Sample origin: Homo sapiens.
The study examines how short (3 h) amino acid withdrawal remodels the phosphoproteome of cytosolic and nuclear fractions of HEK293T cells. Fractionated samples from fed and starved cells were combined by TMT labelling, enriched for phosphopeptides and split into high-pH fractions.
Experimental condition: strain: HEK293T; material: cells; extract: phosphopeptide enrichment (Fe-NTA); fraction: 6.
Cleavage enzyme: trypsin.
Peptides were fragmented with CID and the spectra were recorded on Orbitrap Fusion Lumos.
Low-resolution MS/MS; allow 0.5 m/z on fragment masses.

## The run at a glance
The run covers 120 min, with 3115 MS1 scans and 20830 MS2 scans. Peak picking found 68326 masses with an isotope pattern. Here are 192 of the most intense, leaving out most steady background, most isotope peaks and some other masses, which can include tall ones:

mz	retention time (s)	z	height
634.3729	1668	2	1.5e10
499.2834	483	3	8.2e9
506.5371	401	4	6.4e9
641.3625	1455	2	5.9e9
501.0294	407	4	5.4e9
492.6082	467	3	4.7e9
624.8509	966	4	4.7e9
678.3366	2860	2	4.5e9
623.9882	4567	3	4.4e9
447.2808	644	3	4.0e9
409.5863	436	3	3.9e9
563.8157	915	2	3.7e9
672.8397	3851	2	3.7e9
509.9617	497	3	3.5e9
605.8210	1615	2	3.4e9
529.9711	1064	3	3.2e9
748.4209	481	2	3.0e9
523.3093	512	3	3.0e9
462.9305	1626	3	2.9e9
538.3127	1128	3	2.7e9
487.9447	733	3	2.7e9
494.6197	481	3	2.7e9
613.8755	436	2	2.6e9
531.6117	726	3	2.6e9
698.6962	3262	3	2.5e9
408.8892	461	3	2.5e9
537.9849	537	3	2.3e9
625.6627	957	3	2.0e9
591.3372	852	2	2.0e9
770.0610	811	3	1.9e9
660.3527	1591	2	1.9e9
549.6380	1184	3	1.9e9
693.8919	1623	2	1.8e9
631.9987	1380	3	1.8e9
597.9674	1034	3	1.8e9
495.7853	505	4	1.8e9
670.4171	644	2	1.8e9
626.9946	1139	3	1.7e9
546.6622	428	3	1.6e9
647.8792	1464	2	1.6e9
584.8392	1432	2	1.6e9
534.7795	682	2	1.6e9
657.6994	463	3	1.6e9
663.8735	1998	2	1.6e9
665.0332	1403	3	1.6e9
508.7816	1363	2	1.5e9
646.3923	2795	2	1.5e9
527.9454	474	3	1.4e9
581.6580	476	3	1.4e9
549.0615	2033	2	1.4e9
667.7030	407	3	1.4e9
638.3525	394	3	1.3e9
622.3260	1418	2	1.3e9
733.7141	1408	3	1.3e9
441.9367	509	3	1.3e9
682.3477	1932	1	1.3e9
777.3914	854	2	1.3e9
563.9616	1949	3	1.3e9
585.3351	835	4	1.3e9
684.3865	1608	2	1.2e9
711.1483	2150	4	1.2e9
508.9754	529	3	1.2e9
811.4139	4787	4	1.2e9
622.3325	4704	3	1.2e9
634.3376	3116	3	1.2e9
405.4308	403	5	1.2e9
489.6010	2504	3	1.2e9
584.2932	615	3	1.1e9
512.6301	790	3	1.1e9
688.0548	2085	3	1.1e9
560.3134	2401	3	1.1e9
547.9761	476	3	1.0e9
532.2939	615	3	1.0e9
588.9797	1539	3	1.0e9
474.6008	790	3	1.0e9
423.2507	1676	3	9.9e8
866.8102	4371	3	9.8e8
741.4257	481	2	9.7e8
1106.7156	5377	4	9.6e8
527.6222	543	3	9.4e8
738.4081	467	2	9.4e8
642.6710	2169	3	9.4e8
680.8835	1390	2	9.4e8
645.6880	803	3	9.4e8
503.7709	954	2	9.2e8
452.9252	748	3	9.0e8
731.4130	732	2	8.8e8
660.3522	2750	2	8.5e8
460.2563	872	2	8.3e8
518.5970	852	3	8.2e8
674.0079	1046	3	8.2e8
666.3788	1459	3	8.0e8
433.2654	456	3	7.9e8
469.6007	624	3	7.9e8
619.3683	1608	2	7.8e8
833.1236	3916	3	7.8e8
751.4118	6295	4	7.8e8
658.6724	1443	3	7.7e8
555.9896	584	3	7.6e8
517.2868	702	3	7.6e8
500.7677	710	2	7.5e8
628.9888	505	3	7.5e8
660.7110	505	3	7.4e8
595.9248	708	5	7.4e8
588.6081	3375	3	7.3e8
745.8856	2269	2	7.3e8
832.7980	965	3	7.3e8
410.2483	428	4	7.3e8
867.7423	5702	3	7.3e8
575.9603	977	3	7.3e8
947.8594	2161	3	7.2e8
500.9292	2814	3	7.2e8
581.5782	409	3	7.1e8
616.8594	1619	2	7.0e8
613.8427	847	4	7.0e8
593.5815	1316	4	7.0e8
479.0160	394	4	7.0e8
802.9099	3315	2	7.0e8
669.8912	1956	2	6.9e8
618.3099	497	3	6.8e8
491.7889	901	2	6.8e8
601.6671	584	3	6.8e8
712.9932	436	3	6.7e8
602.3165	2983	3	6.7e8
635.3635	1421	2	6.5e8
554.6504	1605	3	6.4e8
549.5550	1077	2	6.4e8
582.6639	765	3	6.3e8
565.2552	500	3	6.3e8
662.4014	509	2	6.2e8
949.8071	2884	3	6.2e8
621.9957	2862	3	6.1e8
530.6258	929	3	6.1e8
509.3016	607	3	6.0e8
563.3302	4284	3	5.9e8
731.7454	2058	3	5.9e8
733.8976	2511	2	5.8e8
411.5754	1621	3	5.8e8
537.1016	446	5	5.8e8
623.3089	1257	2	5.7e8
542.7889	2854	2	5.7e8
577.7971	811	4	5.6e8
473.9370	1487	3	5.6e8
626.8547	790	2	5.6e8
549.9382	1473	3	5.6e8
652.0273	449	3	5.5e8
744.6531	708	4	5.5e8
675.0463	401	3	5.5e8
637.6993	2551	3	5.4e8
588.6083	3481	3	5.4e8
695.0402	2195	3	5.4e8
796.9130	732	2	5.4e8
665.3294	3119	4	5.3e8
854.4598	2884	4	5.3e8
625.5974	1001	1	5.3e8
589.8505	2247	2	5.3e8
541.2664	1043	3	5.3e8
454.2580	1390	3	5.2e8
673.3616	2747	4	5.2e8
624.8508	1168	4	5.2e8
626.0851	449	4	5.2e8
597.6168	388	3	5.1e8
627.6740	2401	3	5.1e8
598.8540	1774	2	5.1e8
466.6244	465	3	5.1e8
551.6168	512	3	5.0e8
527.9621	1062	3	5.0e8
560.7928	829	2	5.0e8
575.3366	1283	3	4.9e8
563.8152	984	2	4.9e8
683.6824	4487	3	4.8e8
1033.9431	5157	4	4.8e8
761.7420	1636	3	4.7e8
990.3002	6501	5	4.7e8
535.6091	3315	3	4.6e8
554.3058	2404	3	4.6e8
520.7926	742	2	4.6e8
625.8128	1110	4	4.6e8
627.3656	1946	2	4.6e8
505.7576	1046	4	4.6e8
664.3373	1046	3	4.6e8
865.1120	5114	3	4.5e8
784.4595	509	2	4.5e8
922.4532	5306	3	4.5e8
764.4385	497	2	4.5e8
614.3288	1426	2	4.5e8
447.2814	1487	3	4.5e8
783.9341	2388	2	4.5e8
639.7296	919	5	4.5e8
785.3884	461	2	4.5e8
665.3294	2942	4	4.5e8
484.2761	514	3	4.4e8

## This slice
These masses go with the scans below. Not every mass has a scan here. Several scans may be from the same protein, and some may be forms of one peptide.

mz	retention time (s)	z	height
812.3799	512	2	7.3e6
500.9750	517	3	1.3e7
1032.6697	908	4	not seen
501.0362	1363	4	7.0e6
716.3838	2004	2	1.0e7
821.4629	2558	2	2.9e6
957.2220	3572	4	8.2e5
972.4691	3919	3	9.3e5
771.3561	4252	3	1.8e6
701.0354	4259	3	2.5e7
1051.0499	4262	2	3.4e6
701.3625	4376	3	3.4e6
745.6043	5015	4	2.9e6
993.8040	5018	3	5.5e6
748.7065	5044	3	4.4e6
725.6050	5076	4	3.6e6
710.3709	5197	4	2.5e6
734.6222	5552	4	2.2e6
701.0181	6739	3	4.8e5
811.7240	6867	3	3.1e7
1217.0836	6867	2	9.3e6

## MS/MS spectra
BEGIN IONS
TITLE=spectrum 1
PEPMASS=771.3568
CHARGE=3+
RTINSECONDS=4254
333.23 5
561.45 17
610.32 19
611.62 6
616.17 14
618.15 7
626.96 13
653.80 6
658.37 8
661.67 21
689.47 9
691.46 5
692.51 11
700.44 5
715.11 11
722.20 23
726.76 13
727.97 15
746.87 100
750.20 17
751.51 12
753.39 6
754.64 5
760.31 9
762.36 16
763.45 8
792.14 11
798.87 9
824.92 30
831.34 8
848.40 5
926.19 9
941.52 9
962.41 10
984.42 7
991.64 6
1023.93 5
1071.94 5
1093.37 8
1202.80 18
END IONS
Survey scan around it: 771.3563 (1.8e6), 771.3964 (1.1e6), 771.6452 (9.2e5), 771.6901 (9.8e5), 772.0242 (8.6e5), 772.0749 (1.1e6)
Explained peaks: 333.23 y3, 618.15 y6, 689.47 y7, 760.31 y8, 831.34 y9, 962.41 y10, 1093.37 y11, 616.17 y12(2+), 610.32 b8(2+), 750.20 b4-H2O, 984.42 b7-H3PO4, 561.45 b8-H3PO4(2+), 626.96 b9-H3PO4(2+), 692.51 b10-H3PO4(2+), 727.97 b11-H3PO4(2+), 798.87 b13-H3PO4(2+), 848.40 b14-H3PO4(2+), 941.52 b16-H3PO4(2+)
Call: [TMT6plex]-ELS[Phospho]ESQVHMMAAAVADGTR - fair, 75%; else [TMT6plex]-ELSES[Phospho]QVHMMAAAVADGTR - speculative, 20%
Localization is not certain.

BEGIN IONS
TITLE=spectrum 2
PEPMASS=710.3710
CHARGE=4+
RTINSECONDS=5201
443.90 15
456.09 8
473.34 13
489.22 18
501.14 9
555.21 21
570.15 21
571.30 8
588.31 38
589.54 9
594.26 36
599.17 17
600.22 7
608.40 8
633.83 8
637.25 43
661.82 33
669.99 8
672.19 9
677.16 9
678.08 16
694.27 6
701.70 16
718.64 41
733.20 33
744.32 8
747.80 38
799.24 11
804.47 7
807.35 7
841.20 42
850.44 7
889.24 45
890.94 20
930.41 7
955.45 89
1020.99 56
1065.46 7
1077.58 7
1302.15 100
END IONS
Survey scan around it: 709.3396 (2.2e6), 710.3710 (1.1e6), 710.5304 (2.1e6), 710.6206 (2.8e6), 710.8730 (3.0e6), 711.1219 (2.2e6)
Explained peaks: 599.17 y4, 799.24 y6, 930.41 y7, 443.90 b4(2+), 633.83 b8(2+), 733.20 b10(2+), 841.20 b12(2+), 890.94 b13(2+), 955.45 b14(2+), 1020.99 b15(2+), 1077.58 b16(2+), 501.14 y4-H3PO4, 588.31 y5-H3PO4, 600.22 y4 isotope
Call: [TMT6plex]-VLSK[TMT6plex]PPEGVVSEVEMLSS[Phospho]QER - fair, 80%; else [TMT6plex]-VLSK[TMT6plex]PPEGVVSEVEMLS[Phospho]SQER - speculative, 10%
Localization is not certain.

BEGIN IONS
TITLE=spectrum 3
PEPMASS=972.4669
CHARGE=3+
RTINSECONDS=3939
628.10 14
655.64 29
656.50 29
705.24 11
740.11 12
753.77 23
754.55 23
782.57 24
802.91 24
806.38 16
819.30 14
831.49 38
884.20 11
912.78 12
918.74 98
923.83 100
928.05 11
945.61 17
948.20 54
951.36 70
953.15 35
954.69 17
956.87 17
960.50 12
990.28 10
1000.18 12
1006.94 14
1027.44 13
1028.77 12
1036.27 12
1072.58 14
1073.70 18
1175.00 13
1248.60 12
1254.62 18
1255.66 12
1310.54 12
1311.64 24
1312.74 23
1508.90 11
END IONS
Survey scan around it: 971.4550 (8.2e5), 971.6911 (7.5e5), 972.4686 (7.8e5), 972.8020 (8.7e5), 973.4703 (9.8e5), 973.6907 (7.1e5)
Explained peaks: 819.30 y7, 1254.62 y11, 1311.64 y12, 1006.94 y19(2+), 806.38 b5, 990.28 b7, 802.91 b13(2+), 831.49 b14(2+), 1310.54 b11-H3PO4, 782.57 b14-H3PO4(2+), 1000.18 b18-H3PO4(2+), 753.77 b13-H3PO4(2+) or b12(2+), 1255.66 y11 isotope, 1312.74 y12 isotope
Call: [TMT6plex]-ESQMTPSHGGS[Phospho]PVGPPQLPIM[Oxidation]SSLR - fair, 80%; else [TMT6plex]-ESQMTPS[Phospho]HGGSPVGPPQLPIM[Oxidation]SSLR - speculative, 10%
Localization is not certain.

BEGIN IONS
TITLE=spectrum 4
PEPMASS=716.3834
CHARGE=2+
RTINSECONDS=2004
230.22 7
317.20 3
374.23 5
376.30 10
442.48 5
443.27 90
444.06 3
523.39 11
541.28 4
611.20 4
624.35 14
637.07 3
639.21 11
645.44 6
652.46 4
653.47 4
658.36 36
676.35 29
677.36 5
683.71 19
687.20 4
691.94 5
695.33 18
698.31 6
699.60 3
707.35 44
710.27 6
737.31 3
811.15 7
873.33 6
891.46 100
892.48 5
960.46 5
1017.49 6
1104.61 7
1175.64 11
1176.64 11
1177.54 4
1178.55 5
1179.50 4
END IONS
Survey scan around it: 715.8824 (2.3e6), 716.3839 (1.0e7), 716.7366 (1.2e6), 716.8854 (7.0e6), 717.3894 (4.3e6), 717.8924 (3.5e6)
Explained peaks: 376.30 y1, 523.39 y2, 624.35 y3, 695.33 y4, 891.46 y6, 317.20 b1, 374.23 b2, 541.28 b3, 737.31 b5, 960.46 y7-H3PO4, 1017.49 y8-H3PO4, 443.27 b3-H3PO4, 639.21 b5-H3PO4, 710.27 b6-H3PO4, 707.35 parent-H2O(2+), 892.48 y6 isotope
Call: [TMT6plex]-SGS[Phospho]PVATFK[TMT6plex] - firm, 99%

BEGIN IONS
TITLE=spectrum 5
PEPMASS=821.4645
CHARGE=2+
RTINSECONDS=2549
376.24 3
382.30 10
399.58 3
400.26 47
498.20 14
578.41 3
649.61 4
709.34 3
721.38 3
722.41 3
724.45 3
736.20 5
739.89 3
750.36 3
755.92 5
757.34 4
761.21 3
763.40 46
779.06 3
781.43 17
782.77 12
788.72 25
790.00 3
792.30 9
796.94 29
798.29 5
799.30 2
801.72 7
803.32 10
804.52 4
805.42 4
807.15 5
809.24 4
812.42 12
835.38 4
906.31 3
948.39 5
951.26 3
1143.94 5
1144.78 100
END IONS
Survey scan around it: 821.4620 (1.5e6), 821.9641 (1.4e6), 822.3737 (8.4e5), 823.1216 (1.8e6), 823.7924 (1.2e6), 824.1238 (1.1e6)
Explained peaks: 376.24 y1, 578.41 y3, 736.20 y5, 835.38 y6, 948.39 y7, 1144.78 y9, 498.20 b2, 807.15 b5, 906.31 b6, 400.26 b2-H3PO4, 709.34 b5-H3PO4, 812.42 parent-H2O(2+)
Call: [TMT6plex]-S[Phospho]TPVIVSATTK[TMT6plex] - tentative, 55%; else [TMT6plex]-ST[Phospho]PVIVSATTK[TMT6plex] - tentative, 40%
Localization is not certain.

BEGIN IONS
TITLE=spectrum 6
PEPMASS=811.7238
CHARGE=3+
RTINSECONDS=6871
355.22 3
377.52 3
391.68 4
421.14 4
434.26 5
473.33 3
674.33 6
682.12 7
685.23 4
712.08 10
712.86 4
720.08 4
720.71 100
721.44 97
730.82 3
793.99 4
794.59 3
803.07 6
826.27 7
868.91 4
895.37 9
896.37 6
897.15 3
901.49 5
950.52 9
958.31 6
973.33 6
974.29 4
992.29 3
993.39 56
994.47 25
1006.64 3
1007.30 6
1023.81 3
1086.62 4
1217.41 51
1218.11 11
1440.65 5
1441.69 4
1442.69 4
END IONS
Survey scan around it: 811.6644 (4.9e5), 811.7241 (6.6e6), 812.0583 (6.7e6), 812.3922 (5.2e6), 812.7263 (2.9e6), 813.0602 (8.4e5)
Explained peaks: 421.14 y3, 826.27 y6, 973.33 y7, 1440.65 y11, 720.71 y11(2+), 993.39 b7, 674.33 b10(2+), 730.82 b11(2+), 868.91 b13(2+), 950.52 b14(2+), 685.23 b5-H3PO4, 895.37 b7-H3PO4, 901.49 b14-H3PO4(2+), 712.08 y11-H2O(2+) or y11-NH3(2+), 896.37 b7-H3PO4 isotope, 974.29 y7 isotope, 994.47 b7 isotope, 1441.69 y11 isotope
Call: [TMT6plex]-TEGVS[Phospho]PIPQEIFEYLMDR - good, 90%

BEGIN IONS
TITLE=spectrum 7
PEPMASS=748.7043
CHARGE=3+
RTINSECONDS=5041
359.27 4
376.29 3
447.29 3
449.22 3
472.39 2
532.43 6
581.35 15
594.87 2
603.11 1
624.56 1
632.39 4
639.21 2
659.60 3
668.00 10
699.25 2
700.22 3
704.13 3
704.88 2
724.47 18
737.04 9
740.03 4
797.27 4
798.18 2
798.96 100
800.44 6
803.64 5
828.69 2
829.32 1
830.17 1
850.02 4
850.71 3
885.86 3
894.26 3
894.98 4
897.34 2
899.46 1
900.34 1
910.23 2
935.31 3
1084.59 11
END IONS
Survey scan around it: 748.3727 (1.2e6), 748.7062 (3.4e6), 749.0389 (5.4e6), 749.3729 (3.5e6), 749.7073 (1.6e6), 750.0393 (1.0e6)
Explained peaks: 359.27 y3, 797.27 y7, 935.31 b6, 632.39 b10(2+), 668.00 b11(2+), 724.47 b12(2+), 699.25 y7-H3PO4, 798.18 y7 isotope
Call: [TMT6plex]-DFLSNEASLGAIGTS[Phospho]LPSR - fair, 80%; else [TMT6plex]-DFLSNEASLGAIGT[Phospho]SLPSR - speculative, 5%
Localization is not certain.

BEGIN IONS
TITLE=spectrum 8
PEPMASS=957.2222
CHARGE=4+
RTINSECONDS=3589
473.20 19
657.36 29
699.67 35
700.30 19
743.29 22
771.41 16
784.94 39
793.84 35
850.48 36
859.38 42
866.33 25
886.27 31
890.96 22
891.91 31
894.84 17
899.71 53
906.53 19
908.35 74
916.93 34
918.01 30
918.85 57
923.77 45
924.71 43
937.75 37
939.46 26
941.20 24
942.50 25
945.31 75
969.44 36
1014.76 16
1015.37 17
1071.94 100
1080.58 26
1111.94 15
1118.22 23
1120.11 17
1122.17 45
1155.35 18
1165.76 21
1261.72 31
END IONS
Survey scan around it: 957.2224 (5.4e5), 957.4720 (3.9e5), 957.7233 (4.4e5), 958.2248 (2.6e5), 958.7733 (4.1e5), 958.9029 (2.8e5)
Explained peaks: 1080.58 y15(2+), 700.30 b12(2+), 657.36 y4-H2O, 1165.76 y17-H3PO4(2+), 1015.37 b9-H2O, 784.94 b14-H3PO4(2+), 890.96 b16-H3PO4(2+), 743.29 b5-H2O or b13(2+), 1261.72 b11 or b21-H3PO4(2+)
Call: [TMT6plex]-SEDSIAGSGVEHST[Phospho]PDTEPGK[TMT6plex]EESWVSIK[TMT6plex] - tentative, 40%; else [TMT6plex]-SEDSIAGSGVEHSTPDTEPGK[TMT6plex]EESWVS[Phospho]IK[TMT6plex] - speculative, 30%; else [TMT6plex]-SEDSIAGSGVEHS[Phospho]TPDTEPGK[TMT6plex]EESWVSIK[TMT6plex] - speculative, 5%
Localization is not certain.

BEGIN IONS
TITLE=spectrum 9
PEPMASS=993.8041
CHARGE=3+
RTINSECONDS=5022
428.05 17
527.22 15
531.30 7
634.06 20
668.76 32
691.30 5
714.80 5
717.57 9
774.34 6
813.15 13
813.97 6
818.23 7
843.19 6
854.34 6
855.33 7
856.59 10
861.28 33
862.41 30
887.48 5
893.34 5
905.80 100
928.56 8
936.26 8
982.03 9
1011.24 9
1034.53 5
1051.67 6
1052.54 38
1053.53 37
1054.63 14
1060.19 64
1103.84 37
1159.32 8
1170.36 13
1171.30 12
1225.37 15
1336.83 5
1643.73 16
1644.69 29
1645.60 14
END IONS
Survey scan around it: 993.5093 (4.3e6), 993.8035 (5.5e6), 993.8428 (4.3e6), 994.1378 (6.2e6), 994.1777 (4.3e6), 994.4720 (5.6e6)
Explained peaks: 691.30 y4, 634.06 y9(2+), 717.57 y10(2+), 818.23 y12(2+), 1060.19 y17(2+), 1103.84 y18(2+), 1225.37 y20(2+), 893.34 y22(3+), 936.26 y23(3+), 531.30 b4, 774.34 b6, 861.28 b7, 1170.36 b10, 813.15 y13-H3PO4(2+), 843.19 b7-H2O, 668.76 y10-H3PO4(2+) or y16-H2O(3+), 905.80 b16(2+) or y14(2+), 1011.24 y17-H3PO4(2+) or y16(2+)
Call: [Acetyl]-MEDLDQSPLVSSSDS[Phospho]PPRPQPAFK[TMT6plex] - good, 85%

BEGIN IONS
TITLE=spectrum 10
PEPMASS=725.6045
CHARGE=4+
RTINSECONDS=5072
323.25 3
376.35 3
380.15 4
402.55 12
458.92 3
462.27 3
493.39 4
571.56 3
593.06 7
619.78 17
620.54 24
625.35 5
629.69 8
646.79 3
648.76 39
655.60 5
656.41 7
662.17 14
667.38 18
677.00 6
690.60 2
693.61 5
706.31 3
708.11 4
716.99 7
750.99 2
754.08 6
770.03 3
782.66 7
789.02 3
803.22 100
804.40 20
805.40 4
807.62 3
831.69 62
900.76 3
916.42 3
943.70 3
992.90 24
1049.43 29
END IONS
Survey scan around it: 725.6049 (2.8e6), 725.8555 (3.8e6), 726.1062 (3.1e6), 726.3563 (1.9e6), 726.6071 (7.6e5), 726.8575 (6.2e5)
Explained peaks: 462.27 y4, 706.31 y6, 402.55 y7(2+), 916.42 y8, 458.92 y8(2+), 619.78 y11(2+), 648.76 y12(2+), 831.69 b14(2+), 992.90 b17(2+), 754.08 b13-H3PO4(2+), 782.66 b14-H3PO4(2+), 943.70 b17-H3PO4(2+), 803.22 b13(2+) or y7, 1049.43 b18(2+) or y21-H3PO4(2+)
Call: [TMT6plex]-ESQMTPSHGGS[Phospho]PVGPPQLPIMSSLR - tentative, 45%; else [TMT6plex]-ESQMT[Phospho]PSHGGSPVGPPQLPIMSSLR - speculative, 30%; else [TMT6plex]-ESQMTPS[Phospho]HGGSPVGPPQLPIMSSLR - speculative, 10%; else [TMT6plex]-ES[Phospho]QMTPSHGGSPVGPPQLPIMSSLR - speculative, 5%
Localization is not certain.

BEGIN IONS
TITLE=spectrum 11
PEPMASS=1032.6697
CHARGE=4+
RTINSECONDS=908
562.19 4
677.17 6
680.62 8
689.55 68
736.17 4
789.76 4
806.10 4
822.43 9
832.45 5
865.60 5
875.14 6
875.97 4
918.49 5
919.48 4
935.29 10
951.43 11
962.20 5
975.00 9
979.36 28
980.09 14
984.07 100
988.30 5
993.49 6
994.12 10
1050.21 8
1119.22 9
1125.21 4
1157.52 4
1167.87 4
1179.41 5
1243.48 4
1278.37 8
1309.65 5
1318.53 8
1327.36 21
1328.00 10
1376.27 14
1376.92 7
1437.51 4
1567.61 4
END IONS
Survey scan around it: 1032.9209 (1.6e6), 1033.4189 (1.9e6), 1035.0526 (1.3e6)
Explained peaks: 562.19 y4, 677.17 y5, 935.29 y7, 1050.21 y8, 1179.41 y9, 1437.51 y11, 1327.36 y21(2+), 1376.27 y22(2+), 689.55 b8(2+), 984.07 b21(3+), 1278.37 y21-H3PO4(2+), 736.17 b16-H3PO4(3+), 1167.87 b17-H3PO4(2+), 951.43 b21-H3PO4(3+), 994.12 b22-H3PO4(3+)
Call: [TMT6plex]-MHNLHGTK[TMT6plex]PPPS[Phospho]EGS[Phospho]DEEEEEEDEEDEEER - fair, 75%; else [TMT6plex]-MHNLHGT[Phospho]K[TMT6plex]PPPSEGS[Phospho]DEEEEEEDEEDEEER - speculative, 10%
Localization is not certain.

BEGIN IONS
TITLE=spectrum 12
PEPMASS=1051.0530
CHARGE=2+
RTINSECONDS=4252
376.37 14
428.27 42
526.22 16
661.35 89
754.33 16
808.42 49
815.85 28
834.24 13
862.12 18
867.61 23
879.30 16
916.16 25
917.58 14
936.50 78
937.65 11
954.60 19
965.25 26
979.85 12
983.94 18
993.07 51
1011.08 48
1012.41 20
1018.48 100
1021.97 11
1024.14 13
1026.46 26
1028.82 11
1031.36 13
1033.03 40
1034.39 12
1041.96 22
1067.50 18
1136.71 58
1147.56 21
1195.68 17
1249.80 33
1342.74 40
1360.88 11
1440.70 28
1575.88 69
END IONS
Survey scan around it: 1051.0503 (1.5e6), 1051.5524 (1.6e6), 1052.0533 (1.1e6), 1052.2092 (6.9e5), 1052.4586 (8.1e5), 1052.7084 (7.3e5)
Explained peaks: 376.37 y1, 661.35 y4, 808.42 y5, 936.50 y7, 1136.71 y9, 1249.80 y10, 1575.88 y13, 526.22 b2, 1440.70 b11, 428.27 b2-H3PO4, 754.33 b5-H3PO4, 834.24 b5-H2O, 954.60 b7-H3PO4, 1034.39 b7-H2O, 1067.50 b8-H3PO4, 1147.56 b8-H2O, 1195.68 b10-H3PO4, 1342.74 b11-H3PO4, 1041.96 parent-H2O(2+), 937.65 y7 isotope
Call: [TMT6plex]-ES[Phospho]PTQISIGAFPSTK[TMT6plex] - firm, 99%

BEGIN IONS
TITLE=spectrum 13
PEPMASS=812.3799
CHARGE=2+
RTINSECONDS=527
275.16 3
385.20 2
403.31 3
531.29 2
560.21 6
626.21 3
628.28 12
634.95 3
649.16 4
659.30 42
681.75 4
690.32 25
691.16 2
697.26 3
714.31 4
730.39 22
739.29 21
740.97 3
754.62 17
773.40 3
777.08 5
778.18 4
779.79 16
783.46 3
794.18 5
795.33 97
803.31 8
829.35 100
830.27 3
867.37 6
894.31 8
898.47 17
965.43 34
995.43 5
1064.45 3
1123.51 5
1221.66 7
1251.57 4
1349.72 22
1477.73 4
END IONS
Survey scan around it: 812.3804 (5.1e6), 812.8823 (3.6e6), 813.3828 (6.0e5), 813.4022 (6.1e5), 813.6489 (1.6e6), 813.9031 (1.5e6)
Explained peaks: 403.31 y3, 628.28 b4, 1221.66 b9, 385.20 y3-H2O, 898.47 y8-H3PO4, 1123.51 b9-H3PO4, 1064.45 a8, 803.31 parent-H2O(2+)
Call: [TMT6plex]-SSSHLS[Phospho]PSEEVR - tentative, 60%; else [TMT6plex]-SSSHLSPS[Phospho]EEVR - speculative, 25%
Localization is not certain.

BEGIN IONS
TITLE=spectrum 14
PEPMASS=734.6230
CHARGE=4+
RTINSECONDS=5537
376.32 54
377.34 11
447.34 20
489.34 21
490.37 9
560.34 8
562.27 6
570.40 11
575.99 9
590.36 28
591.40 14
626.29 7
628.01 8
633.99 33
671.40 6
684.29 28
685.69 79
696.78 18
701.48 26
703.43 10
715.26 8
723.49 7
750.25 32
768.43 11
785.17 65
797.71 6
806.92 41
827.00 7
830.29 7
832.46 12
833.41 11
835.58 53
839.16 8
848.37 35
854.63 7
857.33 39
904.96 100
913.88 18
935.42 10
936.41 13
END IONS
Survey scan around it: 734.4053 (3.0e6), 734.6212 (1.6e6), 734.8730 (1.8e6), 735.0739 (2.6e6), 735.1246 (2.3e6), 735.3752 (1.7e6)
Explained peaks: 376.32 y1, 447.34 y2, 560.34 y3, 633.99 y9(2+), 684.29 y10(2+), 570.40 b3, 768.43 b5, 628.01 b9(2+), 785.17 b12(2+), 835.58 b13(2+), 935.42 y6-H2O, 936.41 y6-NH3, 832.46 y13-H2O(2+), 377.34 y1 isotope
Call: [TMT6plex]-LQVPTPEEMSNLTPESS[Phospho]PELAK[TMT6plex] - fair, 75%; else [TMT6plex]-LQVPTPEEMSNLTPES[Phospho]SPELAK[TMT6plex] - speculative, 15%
Localization is not certain.

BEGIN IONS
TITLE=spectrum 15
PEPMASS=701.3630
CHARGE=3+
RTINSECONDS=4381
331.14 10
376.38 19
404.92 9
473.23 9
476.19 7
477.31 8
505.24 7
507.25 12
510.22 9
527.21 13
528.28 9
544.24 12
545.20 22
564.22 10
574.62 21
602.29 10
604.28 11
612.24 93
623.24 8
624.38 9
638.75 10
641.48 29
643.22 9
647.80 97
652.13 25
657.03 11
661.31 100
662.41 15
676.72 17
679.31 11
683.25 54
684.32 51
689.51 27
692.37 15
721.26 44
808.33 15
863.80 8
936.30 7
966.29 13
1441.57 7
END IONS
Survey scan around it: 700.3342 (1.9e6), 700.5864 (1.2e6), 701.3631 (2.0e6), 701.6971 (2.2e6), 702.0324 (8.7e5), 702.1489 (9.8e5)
Compared with scan 12, this peptide measures about 0.98 Da heavier. Shared peaks include that scan's y4, y5 and y7.
Explained peaks: 477.31 y2, 564.22 y3, 661.31 y4, 808.33 y5, 404.92 y5(2+), 936.30 y7, 966.29 b6, 527.21 b7(2+), 612.24 b9(2+), 647.80 b10(2+), 1441.57 b11, 721.26 b11(2+), 643.22 y4-H2O, 574.62 b8-H2O(2+), 638.75 b10-H2O(2+), 331.14 a1 or y4(2+), 662.41 y4 isotope
Call: [TMT6plex]-ESPT[Phospho]Q[Deamidated]ISIGAFPSTK[TMT6plex] - fair, 80%

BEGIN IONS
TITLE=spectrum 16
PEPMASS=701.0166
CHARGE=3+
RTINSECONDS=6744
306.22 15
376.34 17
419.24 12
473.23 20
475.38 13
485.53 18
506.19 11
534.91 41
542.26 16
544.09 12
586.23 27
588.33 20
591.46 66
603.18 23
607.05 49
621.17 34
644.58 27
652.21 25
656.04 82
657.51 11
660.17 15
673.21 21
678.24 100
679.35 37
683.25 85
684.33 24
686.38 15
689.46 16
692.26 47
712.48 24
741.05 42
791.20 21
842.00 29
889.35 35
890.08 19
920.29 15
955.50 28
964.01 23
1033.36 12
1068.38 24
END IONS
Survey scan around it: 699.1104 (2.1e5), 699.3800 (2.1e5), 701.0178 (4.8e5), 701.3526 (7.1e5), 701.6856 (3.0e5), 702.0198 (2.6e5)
Explained peaks: 419.24 y3, 506.19 y4, 621.17 y5, 678.24 y6, 791.20 y7, 920.29 y8, 1033.36 y9, 652.21 b4, 1068.38 b8, 534.91 b8(2+), 591.46 b9(2+), 656.04 b10(2+), 712.48 b11(2+), 741.05 b12(2+), 842.00 b14(2+), 964.01 b16(2+), 603.18 y5-H2O, 660.17 y6-H2O, 542.26 b9-H3PO4(2+), 607.05 b10-H3PO4(2+), 692.26 b12-H3PO4(2+), 889.35 b15-H2O(2+), 679.35 y6 isotope
Call: [TMT6plex]-AALS[Phospho]SSELLELGDSLMR - tentative, 50%; else [TMT6plex]-AALSS[Phospho]SELLELGDSLMR - speculative, 30%; else [TMT6plex]-AALSSS[Phospho]ELLELGDSLMR - speculative, 20%
Localization is not certain.

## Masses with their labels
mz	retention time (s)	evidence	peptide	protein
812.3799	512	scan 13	[TMT6plex]-SSSHLS[Phospho]PSEEVR (uncertain)	TASOR2, if the peptide is right
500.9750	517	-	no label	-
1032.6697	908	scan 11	[TMT6plex]-MHNLHGTK[TMT6plex]PPPS[Phospho]EGS[Phospho]DEEEEEEDEEDEEER (site uncertain)	GRWD1
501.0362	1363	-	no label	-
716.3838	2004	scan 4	[TMT6plex]-SGS[Phospho]PVATFK[TMT6plex]	GRWD1
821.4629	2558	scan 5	[TMT6plex]-S[Phospho]TPVIVSATTK[TMT6plex] (site uncertain)	AKAP12
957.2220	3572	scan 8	[TMT6plex]-SEDSIAGSGVEHST[Phospho]PDTEPGK[TMT6plex]EESWVSIK[TMT6plex] (only a guess)	AKAP12, if the peptide is right
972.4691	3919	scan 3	[TMT6plex]-ESQMTPSHGGS[Phospho]PVGPPQLPIM[Oxidation]SSLR (site uncertain)	BRPF1
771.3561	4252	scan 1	[TMT6plex]-ELS[Phospho]ESQVHMMAAAVADGTR (site uncertain)	AKAP12
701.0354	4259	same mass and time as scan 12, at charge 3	[TMT6plex]-ES[Phospho]PTQISIGAFPSTK[TMT6plex]	TASOR2
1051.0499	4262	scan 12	[TMT6plex]-ES[Phospho]PTQISIGAFPSTK[TMT6plex]	TASOR2
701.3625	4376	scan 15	[TMT6plex]-ESPT[Phospho]Q[Deamidated]ISIGAFPSTK[TMT6plex] (uncertain)	TASOR2, if the peptide is right
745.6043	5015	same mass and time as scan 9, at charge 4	[Acetyl]-MEDLDQSPLVSSSDS[Phospho]PPRPQPAFK[TMT6plex]	RTN4
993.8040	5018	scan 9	[Acetyl]-MEDLDQSPLVSSSDS[Phospho]PPRPQPAFK[TMT6plex]	RTN4
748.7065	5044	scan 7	[TMT6plex]-DFLSNEASLGAIGTS[Phospho]LPSR (site uncertain)	ANKIB1
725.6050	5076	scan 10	[TMT6plex]-ESQMTPSHGGS[Phospho]PVGPPQLPIMSSLR (site uncertain)	BRPF1
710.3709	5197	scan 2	[TMT6plex]-VLSK[TMT6plex]PPEGVVSEVEMLSS[Phospho]QER (site uncertain)	AKAP12
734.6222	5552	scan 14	[TMT6plex]-LQVPTPEEMSNLTPESS[Phospho]PELAK[TMT6plex] (site uncertain)	BRSK2 (or a close relative)
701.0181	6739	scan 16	[TMT6plex]-AALS[Phospho]SSELLELGDSLMR (site uncertain)	ANKIB1
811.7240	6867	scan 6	[TMT6plex]-TEGVS[Phospho]PIPQEIFEYLMDR	BRPF1
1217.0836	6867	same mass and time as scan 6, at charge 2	[TMT6plex]-TEGVS[Phospho]PIPQEIFEYLMDR	BRPF1

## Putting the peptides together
- Scans 1, 2 and 5: 3 peptides of A-kinase anchor protein 12 (AKAP12, Q02952). These scans cover residues 488-508, 883-901 and 1483-1493 of its 1782 residues. Scan 8 may belong here too.
- Scans 3, 6 and 10: 2 peptides of Peregrin (BRPF1, P55201). These scans cover residues 234-251 and 916-940 of its 1214 residues.
- Scans 4 and 11: 2 peptides of Glutamate-rich WD repeat-containing protein 1 (GRWD1, Q9BQ67). These scans cover residues 108-137 and 342-350 of its 446 residues.
- Scans 7 and 16: 2 peptides of Ankyrin repeat and IBR domain-containing protein 1 (ANKIB1, Q9P2G1). These scans cover residues 877-895 and 908-924 of its 1089 residues.